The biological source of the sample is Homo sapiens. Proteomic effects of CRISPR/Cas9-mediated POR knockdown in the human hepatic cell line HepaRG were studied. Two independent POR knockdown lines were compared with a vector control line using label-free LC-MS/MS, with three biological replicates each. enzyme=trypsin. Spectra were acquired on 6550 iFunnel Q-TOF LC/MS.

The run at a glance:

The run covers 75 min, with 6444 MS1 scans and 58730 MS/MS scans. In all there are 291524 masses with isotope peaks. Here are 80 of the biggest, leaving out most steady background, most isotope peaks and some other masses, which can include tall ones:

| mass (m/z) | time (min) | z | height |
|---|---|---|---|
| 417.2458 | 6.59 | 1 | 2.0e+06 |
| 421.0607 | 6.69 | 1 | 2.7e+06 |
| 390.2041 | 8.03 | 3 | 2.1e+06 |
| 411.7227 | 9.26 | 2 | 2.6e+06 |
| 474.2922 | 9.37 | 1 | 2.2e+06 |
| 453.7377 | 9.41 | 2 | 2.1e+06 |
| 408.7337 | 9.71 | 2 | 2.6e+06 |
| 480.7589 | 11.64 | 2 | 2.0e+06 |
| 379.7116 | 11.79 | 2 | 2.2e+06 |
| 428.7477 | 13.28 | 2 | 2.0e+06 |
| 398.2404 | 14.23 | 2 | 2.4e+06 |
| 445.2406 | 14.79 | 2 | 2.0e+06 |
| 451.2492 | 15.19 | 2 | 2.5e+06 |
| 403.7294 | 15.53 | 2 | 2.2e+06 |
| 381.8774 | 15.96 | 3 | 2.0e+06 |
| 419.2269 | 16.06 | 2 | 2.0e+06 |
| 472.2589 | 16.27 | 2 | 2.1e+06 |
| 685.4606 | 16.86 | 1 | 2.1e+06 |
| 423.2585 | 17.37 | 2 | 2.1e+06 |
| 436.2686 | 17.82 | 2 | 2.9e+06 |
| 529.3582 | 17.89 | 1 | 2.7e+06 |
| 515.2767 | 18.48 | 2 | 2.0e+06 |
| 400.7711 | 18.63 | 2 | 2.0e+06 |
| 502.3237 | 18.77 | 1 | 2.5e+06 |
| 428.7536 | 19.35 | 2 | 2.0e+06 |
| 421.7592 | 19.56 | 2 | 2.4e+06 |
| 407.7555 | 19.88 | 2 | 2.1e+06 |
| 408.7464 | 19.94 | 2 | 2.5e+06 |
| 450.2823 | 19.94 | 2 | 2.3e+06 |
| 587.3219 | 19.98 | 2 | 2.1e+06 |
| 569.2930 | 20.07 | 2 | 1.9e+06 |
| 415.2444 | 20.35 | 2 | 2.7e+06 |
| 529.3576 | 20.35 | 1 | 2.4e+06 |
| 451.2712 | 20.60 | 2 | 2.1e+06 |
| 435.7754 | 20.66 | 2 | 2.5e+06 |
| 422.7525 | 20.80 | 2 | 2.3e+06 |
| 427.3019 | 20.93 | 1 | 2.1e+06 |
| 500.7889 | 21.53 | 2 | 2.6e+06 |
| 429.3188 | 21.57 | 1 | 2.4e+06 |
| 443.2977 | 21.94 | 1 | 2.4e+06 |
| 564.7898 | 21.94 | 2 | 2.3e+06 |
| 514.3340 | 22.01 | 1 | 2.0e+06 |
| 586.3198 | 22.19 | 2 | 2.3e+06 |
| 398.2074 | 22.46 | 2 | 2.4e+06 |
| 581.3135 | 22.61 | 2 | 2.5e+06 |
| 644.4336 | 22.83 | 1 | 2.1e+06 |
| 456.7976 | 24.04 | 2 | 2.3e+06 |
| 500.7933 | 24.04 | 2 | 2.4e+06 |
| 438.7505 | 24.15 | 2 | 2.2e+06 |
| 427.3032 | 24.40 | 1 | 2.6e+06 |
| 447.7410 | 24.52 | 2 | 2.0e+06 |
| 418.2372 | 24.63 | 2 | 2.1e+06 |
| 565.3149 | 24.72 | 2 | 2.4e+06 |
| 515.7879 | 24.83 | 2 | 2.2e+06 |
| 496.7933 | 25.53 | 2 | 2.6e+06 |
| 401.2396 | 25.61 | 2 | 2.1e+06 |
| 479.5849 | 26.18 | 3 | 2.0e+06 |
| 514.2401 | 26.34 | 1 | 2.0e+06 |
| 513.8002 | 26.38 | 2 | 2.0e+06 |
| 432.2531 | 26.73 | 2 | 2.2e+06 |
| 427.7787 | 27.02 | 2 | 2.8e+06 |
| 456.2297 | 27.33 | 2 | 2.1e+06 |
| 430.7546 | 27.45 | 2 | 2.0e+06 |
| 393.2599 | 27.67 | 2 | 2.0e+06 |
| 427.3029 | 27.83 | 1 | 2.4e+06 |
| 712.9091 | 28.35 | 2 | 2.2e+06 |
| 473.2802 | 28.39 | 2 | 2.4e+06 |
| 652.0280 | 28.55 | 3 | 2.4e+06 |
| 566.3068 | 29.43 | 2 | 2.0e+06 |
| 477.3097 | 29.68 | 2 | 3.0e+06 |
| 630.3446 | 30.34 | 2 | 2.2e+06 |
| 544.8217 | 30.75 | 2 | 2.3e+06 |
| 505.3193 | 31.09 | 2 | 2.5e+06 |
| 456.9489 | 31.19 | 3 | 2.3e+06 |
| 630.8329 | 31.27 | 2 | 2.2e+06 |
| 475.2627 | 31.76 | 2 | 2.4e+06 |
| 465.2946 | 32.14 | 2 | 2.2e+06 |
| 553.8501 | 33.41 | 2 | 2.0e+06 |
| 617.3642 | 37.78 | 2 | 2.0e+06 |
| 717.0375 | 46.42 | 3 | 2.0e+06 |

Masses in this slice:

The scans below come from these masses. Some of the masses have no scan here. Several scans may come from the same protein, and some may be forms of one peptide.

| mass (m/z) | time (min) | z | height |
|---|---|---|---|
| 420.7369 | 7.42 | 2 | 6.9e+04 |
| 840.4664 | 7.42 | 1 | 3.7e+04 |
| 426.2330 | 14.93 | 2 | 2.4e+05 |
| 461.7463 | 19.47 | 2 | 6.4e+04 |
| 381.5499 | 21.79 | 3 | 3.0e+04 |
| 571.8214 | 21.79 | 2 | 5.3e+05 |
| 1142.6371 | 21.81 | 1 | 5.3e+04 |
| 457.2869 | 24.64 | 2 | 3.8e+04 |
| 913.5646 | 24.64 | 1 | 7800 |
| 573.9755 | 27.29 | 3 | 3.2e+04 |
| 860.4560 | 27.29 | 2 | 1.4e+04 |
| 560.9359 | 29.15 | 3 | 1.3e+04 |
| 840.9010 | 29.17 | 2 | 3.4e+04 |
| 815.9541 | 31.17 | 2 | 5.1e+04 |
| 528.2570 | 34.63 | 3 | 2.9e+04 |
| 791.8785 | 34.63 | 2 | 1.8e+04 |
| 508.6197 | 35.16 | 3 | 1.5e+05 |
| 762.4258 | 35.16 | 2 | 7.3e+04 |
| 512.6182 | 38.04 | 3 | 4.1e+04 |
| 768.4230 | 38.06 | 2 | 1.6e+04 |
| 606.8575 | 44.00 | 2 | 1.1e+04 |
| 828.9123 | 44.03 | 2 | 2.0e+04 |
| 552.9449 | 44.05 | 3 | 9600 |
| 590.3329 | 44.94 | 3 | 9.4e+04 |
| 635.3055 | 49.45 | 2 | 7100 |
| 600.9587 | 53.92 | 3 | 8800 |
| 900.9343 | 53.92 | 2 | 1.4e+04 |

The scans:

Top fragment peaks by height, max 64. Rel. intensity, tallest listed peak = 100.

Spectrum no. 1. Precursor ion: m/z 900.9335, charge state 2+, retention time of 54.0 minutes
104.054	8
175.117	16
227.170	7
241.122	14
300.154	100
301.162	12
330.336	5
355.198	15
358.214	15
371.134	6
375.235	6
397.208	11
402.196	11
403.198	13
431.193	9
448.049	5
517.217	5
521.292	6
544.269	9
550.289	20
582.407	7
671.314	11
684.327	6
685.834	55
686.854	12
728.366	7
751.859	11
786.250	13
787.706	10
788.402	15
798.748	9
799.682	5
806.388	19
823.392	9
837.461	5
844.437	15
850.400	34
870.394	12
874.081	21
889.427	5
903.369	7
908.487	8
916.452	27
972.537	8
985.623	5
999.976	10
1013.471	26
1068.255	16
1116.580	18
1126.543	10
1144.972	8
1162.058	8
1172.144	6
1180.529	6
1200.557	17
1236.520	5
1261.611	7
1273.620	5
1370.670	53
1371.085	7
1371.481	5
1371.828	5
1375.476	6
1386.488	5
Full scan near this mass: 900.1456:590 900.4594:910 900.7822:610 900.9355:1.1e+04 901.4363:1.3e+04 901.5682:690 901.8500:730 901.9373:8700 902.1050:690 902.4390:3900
Likeliest peptide: ADLMPFLYWNMMLR (confidence 0.99)
Source protein: Sulfide:quinone oxidoreductase, mitochondrial (SQOR, Q9Y6N5)
Fragment matches: 300.154 b3; 685.834 y10++; 1370.670 y10; 850.400 y6; 1013.471 y7; 550.289 y4; 175.117 y1; 788.402 b7; 403.198 a4; 1126.543 y8; 431.193 b4; 104.054 Imm-M; 1273.620 y9

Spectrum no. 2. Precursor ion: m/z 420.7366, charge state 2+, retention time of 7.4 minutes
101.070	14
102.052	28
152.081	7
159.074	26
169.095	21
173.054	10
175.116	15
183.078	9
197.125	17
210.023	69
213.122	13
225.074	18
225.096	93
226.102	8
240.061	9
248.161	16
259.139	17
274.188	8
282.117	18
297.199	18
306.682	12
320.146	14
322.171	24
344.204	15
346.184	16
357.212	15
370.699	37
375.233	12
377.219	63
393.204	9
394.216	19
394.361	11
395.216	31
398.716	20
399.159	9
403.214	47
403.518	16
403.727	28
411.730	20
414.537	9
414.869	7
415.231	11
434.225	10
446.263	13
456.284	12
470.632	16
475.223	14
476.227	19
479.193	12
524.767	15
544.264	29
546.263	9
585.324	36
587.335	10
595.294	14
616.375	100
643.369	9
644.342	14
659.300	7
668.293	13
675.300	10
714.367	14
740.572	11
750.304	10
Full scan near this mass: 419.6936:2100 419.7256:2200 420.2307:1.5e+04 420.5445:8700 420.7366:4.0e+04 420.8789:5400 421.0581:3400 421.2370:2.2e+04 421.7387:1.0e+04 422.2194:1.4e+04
Likeliest peptide: SHGLATVR (confidence 0.99)
Source protein: Hexokinase HKDC1 (HKDC1, Q2TB90)
Fragment matches: 616.375 y6; 225.096 b2; 377.219 y7++; 411.730 p-H2O++; 282.117 b3; 175.116 y1; 446.263 y4; 375.233 y3; 274.188 y2

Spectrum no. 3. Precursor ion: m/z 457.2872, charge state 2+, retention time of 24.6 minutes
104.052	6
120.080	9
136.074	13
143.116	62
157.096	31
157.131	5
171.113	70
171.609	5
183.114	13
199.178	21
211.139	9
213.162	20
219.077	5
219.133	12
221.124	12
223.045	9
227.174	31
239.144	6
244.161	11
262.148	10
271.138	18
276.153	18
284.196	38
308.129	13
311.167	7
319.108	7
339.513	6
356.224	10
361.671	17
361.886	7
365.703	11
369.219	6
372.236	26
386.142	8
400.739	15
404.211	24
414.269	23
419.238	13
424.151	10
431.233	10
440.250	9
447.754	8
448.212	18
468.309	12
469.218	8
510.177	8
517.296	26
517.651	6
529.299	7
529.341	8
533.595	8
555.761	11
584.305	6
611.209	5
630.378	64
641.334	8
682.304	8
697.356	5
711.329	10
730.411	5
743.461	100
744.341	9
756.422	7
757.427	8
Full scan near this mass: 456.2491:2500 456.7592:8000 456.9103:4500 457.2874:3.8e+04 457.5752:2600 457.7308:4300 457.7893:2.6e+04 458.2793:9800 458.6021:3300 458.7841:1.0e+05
Likeliest peptide: AVLLLQEK (confidence 0.98)
Source protein: Lanosterol synthase (LSS, P48449)
Fragment matches: 743.461 y6; 171.113 b2; 630.378 y5; 143.116 a2; 284.196 b3; 227.174 internal LL; 372.236 y6++; 517.296 y4; 404.211 y3; 199.178 internal LL-CO; 276.153 y2

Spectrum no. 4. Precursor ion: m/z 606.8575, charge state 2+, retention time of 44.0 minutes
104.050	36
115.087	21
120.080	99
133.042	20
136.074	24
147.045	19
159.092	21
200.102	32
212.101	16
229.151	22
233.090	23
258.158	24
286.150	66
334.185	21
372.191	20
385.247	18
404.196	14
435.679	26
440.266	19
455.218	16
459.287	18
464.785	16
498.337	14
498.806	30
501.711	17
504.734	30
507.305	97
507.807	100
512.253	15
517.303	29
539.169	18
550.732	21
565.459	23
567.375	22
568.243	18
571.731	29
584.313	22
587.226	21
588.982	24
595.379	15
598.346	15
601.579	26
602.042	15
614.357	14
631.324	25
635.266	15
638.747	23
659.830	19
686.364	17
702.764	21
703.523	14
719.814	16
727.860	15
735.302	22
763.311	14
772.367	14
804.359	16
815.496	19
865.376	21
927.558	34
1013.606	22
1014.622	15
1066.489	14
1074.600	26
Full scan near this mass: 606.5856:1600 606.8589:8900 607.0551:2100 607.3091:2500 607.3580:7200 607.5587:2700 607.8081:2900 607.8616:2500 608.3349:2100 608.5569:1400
Likeliest peptide: unknown

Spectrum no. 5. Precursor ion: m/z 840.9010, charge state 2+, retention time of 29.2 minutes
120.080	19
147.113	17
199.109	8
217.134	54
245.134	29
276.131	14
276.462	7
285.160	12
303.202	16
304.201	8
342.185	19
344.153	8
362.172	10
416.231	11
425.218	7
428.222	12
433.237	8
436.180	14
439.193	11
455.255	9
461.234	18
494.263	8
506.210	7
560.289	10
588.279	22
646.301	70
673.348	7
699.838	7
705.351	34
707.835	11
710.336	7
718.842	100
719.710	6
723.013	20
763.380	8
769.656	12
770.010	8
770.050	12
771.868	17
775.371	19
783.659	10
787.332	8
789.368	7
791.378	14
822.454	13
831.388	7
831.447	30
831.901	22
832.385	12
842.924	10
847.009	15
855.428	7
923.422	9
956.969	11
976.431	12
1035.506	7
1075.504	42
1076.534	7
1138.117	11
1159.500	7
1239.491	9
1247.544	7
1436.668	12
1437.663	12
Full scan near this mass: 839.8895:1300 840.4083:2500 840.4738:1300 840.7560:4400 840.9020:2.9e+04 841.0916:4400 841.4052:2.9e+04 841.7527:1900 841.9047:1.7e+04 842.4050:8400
Likeliest peptide: MLPTYVC(+57.02)GLPDGTEK (confidence 0.99)
Source protein: Hexokinase HKDC1 (HKDC1, Q2TB90)
Fragment matches: 718.842 y13++; 646.301 y6; 217.134 a2; 1075.504 y10; 705.351 b6; 245.134 b2; 831.901 p-H2O++; 588.279 b5-H2O; 775.371 y14++; 342.185 b3; 147.113 y1; 976.431 y9; 1437.663 y13 iso1; 832.385 p-NH3++; 1436.668 y13; 362.172 internal PTY; 199.109 internal PT; 710.336 y13-NH3++; 1035.506 b9; 425.218 b4-H2O

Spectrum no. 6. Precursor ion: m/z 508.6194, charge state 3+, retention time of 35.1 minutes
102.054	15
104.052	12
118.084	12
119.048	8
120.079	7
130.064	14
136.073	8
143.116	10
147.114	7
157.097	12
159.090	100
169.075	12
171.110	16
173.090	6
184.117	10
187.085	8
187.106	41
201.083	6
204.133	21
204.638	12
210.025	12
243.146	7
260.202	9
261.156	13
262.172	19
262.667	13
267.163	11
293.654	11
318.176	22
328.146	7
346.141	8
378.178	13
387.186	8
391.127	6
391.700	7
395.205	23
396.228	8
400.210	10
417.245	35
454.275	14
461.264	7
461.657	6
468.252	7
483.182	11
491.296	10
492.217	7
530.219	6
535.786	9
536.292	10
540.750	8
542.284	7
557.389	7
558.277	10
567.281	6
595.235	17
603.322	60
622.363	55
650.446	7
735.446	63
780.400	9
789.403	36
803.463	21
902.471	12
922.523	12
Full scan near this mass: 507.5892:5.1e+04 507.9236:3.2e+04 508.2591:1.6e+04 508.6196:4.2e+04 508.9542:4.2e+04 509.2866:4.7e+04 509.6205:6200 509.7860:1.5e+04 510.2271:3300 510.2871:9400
Likeliest peptide: RLPSPALWWVNGK (confidence 0.99)
Source protein: Acyl-coenzyme A synthetase ACSM2A, mitochondrial (ACSM2A, Q08AH3) (or a close relative)
Fragment matches: 159.090 Imm-W; 735.446 b7; 603.322 y5; 622.363 b6; 187.106 y2-NH3; 789.403 y6; 417.245 y4; 395.205 y6++; 318.176 y3; 204.133 y2; 454.275 b4; 902.471 y7; 293.654 y5-NH3++; 267.163 b5-H2O++; 536.292 y9++ iso1; 400.210 y4-NH3; 535.786 y9++; 147.114 y1; 461.264 b8++

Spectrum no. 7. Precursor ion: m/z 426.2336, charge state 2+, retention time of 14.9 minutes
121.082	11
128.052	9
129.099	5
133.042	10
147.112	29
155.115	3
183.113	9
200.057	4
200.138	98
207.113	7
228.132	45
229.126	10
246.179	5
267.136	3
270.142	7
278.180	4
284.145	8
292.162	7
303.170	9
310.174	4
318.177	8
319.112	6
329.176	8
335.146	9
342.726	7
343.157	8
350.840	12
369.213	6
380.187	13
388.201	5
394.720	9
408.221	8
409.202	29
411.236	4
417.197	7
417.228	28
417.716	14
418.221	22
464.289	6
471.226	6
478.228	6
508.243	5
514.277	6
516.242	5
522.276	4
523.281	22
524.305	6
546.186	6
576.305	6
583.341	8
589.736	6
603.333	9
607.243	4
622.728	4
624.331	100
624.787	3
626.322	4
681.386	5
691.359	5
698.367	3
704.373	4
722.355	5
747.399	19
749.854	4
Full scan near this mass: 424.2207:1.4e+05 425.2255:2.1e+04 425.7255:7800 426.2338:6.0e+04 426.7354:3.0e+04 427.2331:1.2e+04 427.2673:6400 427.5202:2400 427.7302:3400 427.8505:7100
Likeliest peptide: NLTVNYK (confidence 0.90)
Source protein: Sulfide:quinone oxidoreductase, mitochondrial (SQOR, Q9Y6N5)
Fragment matches: 624.331 y5; 200.138 a2; 228.132 b2; 147.112 y1; 417.228 p-H2O++; 523.281 y4; 417.716 p-NH3++; 329.176 b3; 292.162 y2-H2O; 369.213 y6++; 478.228 internal TVNY; 310.174 y2

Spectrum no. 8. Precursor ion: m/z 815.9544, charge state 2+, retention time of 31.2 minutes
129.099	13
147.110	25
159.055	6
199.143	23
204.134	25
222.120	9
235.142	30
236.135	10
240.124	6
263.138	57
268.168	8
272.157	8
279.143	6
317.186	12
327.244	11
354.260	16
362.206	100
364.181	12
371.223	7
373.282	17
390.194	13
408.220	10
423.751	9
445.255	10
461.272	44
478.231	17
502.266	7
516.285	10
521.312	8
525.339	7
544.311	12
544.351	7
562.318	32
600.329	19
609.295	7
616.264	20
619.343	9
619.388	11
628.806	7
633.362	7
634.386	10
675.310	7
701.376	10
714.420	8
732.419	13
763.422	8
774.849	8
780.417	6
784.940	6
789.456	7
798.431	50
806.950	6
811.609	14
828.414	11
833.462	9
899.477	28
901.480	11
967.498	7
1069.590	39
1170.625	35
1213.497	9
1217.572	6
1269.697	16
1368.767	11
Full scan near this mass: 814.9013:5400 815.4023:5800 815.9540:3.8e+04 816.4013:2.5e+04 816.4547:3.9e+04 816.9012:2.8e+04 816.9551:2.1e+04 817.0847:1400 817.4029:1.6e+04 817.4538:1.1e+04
Likeliest peptide: YVVVTGITPTPLGEGK (confidence 0.99)
Source protein: C-1-tetrahydrofolate synthase, cytoplasmic (MTHFD1, P11586)
Fragment matches: 362.206 b3; 263.138 b2; 798.431 y8; 461.272 b4; 1069.590 y11; 1170.625 y12; 562.318 b5; 235.142 a2; 899.477 y9; 204.134 y2; 147.110 y1; 199.143 internal VV; 600.329 y6; 1269.697 y13; 732.419 b7; 390.194 y4; 544.311 b5-H2O; 1368.767 y14; 701.376 y7; 833.462 b8; 619.343 b6; 272.157 internal TGI; 714.420 b7-H2O; 371.223 internal VTGI; 780.417 y8-H2O; 806.950 p-H2O++

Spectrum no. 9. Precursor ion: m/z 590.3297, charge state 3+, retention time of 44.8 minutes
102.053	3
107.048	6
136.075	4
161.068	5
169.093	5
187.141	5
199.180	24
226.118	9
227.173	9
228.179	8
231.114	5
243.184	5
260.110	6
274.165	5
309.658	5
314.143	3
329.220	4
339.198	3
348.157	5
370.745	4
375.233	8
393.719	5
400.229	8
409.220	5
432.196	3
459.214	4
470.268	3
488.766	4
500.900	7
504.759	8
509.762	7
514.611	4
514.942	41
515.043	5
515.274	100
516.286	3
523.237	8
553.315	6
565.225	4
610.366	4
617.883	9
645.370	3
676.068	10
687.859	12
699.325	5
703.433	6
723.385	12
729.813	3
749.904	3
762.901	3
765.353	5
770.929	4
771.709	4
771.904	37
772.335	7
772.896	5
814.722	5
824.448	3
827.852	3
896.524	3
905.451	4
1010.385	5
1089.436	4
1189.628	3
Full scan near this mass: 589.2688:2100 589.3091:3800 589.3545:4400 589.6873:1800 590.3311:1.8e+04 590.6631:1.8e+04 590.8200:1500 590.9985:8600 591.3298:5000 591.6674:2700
Likeliest peptide: LLPAGWILSHLETYR (confidence 0.45)
Source protein: Cytochrome c oxidase subunit 8A, mitochondrial (COX8A, P10176), if the peptide is right
Fragment matches: 514.942 y13+++; 771.904 y13++; 199.180 a2; 687.859 y11++; 723.385 y12++; 227.173 b2; 226.118 internal PAG; 509.762 y8++; 136.075 Imm-Y; 905.451 y7; 762.901 y13-H2O++; 339.198 internal LPAG

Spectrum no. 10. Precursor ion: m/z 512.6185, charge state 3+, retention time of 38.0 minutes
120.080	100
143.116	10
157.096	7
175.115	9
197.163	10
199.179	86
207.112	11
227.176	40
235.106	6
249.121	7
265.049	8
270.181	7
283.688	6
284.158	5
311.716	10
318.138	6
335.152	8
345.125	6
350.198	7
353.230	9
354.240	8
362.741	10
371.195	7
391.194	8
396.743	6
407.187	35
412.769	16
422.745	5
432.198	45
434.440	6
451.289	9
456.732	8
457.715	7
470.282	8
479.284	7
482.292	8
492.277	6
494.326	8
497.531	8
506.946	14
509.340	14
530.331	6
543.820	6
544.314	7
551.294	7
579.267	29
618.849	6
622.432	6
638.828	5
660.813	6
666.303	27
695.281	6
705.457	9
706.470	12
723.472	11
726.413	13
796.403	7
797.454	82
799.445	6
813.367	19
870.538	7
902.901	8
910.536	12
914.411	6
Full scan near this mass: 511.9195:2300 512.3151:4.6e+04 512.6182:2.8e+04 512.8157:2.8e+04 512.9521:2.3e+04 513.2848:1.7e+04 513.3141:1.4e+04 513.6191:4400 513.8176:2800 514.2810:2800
Likeliest peptide: KLPLGLTFSFPC(+57.02)R (confidence 0.99)
Source protein: Hexokinase HKDC1 (HKDC1, Q2TB90)
Fragment matches: 120.080 Imm-F; 432.198 y3; 407.187 y6++; 579.267 y4; 666.303 y5; 813.367 y6; 509.340 b5; 506.946 p-NH3+++; 723.472 b7; 207.112 internal FS-CO; 311.716 b6++; 705.457 b7-H2O; 175.115 y1; 353.230 b7-H2O++; 482.292 internal PLGLT; 470.282 b9-H2O++; 335.152 y2; 249.121 internal TF; 457.715 y7++; 479.284 b9++; 544.314 b10-NH3++; 870.538 b8; 235.106 internal FS; 622.432 b6; 914.411 y7; 543.820 b10-H2O++; 638.828 y11-H2O++

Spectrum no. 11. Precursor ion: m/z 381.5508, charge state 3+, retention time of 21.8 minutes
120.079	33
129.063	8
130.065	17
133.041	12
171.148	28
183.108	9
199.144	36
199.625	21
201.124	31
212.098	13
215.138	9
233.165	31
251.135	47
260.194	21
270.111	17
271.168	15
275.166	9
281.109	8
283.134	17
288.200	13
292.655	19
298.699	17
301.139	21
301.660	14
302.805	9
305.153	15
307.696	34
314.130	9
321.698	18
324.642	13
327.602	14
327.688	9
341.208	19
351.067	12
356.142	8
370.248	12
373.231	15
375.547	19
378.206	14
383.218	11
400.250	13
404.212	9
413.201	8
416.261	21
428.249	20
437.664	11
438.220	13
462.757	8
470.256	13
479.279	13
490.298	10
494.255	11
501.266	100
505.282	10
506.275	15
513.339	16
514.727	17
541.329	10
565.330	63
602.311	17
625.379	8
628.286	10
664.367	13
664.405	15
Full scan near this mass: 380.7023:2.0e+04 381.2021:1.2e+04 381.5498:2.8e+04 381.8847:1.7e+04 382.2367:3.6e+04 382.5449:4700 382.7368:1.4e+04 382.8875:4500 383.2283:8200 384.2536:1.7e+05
Likeliest peptide: ISGLGLTPEQK (confidence 0.99)
Source protein: Apoptosis-inducing factor 1, mitochondrial (AIFM1, O95831)
Fragment matches: 501.266 y4; 251.135 y4++; 201.124 b2; 428.249 b5; 375.547 p-H2O+++; 292.655 y5-H2O++; 602.311 y5; 513.339 a6; 506.275 y10-H2O++; 301.660 y5++; 378.206 y7-NH3++; 400.250 a5; 541.329 b6; 275.166 y2; 404.212 y3; 462.757 y9-H2O++

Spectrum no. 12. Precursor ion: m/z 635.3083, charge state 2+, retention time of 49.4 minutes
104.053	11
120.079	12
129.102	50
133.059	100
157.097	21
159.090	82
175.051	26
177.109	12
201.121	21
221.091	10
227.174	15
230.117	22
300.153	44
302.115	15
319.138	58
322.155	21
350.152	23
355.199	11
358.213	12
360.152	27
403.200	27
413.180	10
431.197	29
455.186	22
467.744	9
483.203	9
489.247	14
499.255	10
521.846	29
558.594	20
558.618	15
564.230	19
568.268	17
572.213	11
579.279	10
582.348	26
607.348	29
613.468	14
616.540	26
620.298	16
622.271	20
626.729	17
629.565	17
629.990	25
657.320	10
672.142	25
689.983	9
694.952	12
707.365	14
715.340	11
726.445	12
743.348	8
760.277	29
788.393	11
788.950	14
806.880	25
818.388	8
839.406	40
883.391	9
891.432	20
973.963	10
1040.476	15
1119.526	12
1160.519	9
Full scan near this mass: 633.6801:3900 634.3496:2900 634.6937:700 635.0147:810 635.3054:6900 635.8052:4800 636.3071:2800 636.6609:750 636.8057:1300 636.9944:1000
Compared with scan 1, the neutral mass is about 531.25 Da lighter. Shared peaks include that scan's b3, b4 and b7. Shifted by that mass: that scan's y10 to 839.406 (y6 here).
Likeliest peptide: ADLMPFLYWN (confidence 0.90)
Source protein: Sulfide:quinone oxidoreductase, mitochondrial (SQOR, Q9Y6N5)
Fragment matches: 133.059 y1; 159.090 Imm-W; 319.138 y2; 300.153 b3; 839.406 y6; 431.197 b4; 403.200 a4; 302.115 y2-NH3; 489.247 internal LMPF; 120.079 Imm-F; 1119.526 b9-H2O; 788.393 b7; 104.053 Imm-M; 413.180 b4-H2O

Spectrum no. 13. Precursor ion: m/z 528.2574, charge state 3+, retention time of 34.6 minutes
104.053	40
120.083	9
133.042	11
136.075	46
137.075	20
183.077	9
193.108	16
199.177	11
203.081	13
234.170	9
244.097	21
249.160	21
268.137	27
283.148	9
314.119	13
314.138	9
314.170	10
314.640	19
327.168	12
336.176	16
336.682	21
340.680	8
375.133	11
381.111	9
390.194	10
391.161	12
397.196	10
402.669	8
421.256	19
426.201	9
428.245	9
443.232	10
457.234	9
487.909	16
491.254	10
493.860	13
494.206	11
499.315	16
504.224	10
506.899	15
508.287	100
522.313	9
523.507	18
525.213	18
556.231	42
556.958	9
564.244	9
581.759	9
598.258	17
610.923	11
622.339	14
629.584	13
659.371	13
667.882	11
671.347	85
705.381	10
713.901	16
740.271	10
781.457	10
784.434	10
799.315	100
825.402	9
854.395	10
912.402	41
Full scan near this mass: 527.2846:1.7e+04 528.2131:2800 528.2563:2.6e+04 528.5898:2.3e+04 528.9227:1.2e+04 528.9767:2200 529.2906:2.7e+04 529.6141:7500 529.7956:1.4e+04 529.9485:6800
Likeliest peptide: HMGVMAGDIYSVFR (confidence 0.90)
Source protein: Perilipin-2 (PLIN2, Q99541)
Fragment matches: 799.315 b8; 508.287 y4; 671.347 y5; 136.075 Imm-Y; 556.231 b5; 912.402 b9; 104.053 Imm-M; 421.256 y3; 336.176 y5++; 327.168 y5-H2O++; 391.161 b8-H2O++; 375.133 internal MAGD; 491.254 y4-NH3; 784.434 y6; 120.083 Imm-F; 581.759 b11++; 314.138 b6++

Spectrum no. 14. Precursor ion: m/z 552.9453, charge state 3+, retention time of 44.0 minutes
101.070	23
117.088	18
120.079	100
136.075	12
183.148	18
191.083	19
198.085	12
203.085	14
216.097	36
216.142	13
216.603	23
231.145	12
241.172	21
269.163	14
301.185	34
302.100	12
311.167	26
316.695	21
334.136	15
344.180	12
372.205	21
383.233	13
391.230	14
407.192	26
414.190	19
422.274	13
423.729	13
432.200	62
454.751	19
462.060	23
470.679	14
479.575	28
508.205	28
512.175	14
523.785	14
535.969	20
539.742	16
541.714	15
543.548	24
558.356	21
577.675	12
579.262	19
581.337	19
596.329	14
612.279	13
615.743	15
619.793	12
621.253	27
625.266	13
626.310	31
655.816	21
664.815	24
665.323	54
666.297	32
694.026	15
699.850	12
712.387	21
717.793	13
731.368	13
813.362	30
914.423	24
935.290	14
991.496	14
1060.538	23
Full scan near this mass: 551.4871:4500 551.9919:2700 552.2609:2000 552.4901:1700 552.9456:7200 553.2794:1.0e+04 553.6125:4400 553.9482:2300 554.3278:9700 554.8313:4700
Likeliest peptide: GASLPLGFTFSFPC(+57.02)R (confidence 0.99)
Source protein: Hexokinase HKDC1 (HKDC1, Q2TB90)
Fragment matches: 120.079 Imm-F; 432.200 y3; 216.097 b3; 666.297 y5; 813.362 y6; 311.167 b4-H2O; 407.192 y6++; 664.815 y11++; 914.423 y7; 101.070 a2; 216.603 y3++; 1060.538 b11-H2O; 655.816 y11-H2O++; 414.190 y3-H2O; 579.262 y4; 596.329 b7; 198.085 b3-H2O

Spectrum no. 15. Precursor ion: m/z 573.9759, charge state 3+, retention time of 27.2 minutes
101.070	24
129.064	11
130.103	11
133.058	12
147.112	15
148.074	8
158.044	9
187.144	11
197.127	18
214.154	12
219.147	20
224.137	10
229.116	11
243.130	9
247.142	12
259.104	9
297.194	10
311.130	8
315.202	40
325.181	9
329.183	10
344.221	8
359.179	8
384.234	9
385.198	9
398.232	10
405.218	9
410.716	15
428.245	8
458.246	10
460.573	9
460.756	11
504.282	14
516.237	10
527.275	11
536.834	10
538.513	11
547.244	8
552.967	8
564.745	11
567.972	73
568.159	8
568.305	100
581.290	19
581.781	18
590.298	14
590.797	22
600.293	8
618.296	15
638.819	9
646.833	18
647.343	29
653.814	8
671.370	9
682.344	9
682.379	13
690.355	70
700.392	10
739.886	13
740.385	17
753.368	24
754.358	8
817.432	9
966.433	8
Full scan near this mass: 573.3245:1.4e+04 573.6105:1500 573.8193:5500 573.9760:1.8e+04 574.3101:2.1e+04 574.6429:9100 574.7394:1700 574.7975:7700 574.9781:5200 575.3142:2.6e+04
Likeliest peptide: QLVSLQWGHQEVPAK (confidence 0.99)
Source protein: Acyl-coenzyme A synthetase ACSM2A, mitochondrial (ACSM2A, Q08AH3) (or a close relative)
Fragment matches: 568.305 p-NH3+++; 567.972 p-H2O+++; 690.355 y12++; 315.202 y3; 101.070 a1; 581.290 y10-H2O++; 646.833 y11++; 197.127 internal VP; 581.781 y10-NH3++; 740.385 y13++ iso1; 147.112 y1; 590.298 y10++; 739.886 y13++; 214.154 a2; 229.116 internal EV; 329.183 internal SLQ; 224.137 b2-H2O; 671.370 y6; 460.573 y12+++; 428.245 b4

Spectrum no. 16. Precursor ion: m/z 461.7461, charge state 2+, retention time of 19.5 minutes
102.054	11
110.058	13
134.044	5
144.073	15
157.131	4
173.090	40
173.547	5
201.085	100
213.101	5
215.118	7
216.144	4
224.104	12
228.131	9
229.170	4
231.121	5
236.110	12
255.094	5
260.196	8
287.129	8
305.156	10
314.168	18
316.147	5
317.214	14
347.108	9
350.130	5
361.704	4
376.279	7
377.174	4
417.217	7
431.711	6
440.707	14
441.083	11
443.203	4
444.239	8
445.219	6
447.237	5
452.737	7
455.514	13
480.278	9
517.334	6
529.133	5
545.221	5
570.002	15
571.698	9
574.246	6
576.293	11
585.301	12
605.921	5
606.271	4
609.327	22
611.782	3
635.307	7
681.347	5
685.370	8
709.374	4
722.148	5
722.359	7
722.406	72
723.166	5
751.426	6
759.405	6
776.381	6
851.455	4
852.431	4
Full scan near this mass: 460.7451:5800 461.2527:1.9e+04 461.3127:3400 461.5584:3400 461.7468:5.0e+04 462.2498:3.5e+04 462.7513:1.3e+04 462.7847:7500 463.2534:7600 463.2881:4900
Likeliest peptide: AELEYGLK (confidence 0.99)
Source protein: Hexokinase HKDC1 (HKDC1, Q2TB90)
Fragment matches: 201.085 b2; 722.406 y6; 173.090 a2; 609.327 y5; 314.168 b3; 317.214 y3; 102.054 Imm-E; 480.278 y4; 260.196 y2; 417.217 y7-H2O++; 452.737 p-H2O++; 776.381 b7; 350.130 internal EYG; 606.271 b5; 361.704 y6++; 443.203 b4; 851.455 y7

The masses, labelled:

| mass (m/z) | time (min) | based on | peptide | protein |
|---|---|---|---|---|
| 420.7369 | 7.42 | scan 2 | SHGLATVR | HKDC1 |
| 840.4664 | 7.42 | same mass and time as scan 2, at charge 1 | SHGLATVR | HKDC1 |
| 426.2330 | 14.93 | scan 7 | NLTVNYK | SQOR |
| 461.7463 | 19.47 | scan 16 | AELEYGLK | HKDC1 |
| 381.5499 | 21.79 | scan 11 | ISGLGLTPEQK | AIFM1 |
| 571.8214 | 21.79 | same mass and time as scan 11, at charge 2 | ISGLGLTPEQK | AIFM1 |
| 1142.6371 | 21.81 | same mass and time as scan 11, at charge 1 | ISGLGLTPEQK | AIFM1 |
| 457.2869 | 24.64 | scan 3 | AVLLLQEK | LSS |
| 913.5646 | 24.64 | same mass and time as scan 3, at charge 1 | AVLLLQEK | LSS |
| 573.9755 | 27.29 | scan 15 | QLVSLQWGHQEVPAK | ACSM2A (or a close relative) |
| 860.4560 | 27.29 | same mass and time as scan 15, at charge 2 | QLVSLQWGHQEVPAK | ACSM2A (or a close relative) |
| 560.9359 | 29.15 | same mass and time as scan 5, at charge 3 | MLPTYVC(+57.02)GLPDGTEK | HKDC1 |
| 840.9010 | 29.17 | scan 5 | MLPTYVC(+57.02)GLPDGTEK | HKDC1 |
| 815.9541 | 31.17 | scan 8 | YVVVTGITPTPLGEGK | MTHFD1 |
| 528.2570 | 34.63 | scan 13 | HMGVMAGDIYSVFR | PLIN2 |
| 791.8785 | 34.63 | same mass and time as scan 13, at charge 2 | HMGVMAGDIYSVFR | PLIN2 |
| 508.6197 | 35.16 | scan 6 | RLPSPALWWVNGK | ACSM2A (or a close relative) |
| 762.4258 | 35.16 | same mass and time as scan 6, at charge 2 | RLPSPALWWVNGK | ACSM2A (or a close relative) |
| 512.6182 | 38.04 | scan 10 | KLPLGLTFSFPC(+57.02)R | HKDC1 |
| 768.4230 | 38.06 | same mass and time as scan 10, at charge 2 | KLPLGLTFSFPC(+57.02)R | HKDC1 |
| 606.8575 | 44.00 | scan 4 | unassigned | - |
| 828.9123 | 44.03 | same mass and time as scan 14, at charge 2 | GASLPLGFTFSFPC(+57.02)R | HKDC1 |
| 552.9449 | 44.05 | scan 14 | GASLPLGFTFSFPC(+57.02)R | HKDC1 |
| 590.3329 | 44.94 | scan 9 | LLPAGWILSHLETYR (only a guess) | COX8A, if the peptide is right |
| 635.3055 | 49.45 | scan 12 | ADLMPFLYWN | SQOR |
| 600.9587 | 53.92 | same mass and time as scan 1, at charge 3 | ADLMPFLYWNMMLR | SQOR |
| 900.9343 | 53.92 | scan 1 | ADLMPFLYWNMMLR | SQOR |

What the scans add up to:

- Scans 1, 7 and 12: 3 peptides of Sulfide:quinone oxidoreductase, mitochondrial (SQOR, Q9Y6N5). These scans cover residues 254-260 and 419-432 of its 450 residues.
- Scans 2, 5, 10, 14 and 16: 5 peptides of Hexokinase HKDC1 (HKDC1, Q2TB90). These scans cover residues 147-159, 493-500, 503-525 and 592-606 of its 917 residues.
- Scans 6 and 15: 2 peptides of Acyl-coenzyme A synthetase ACSM2A, mitochondrial (ACSM2A, Q08AH3). These scans cover residues 29-43 and 63-75 of its 577 residues. Each could also come from a close relative.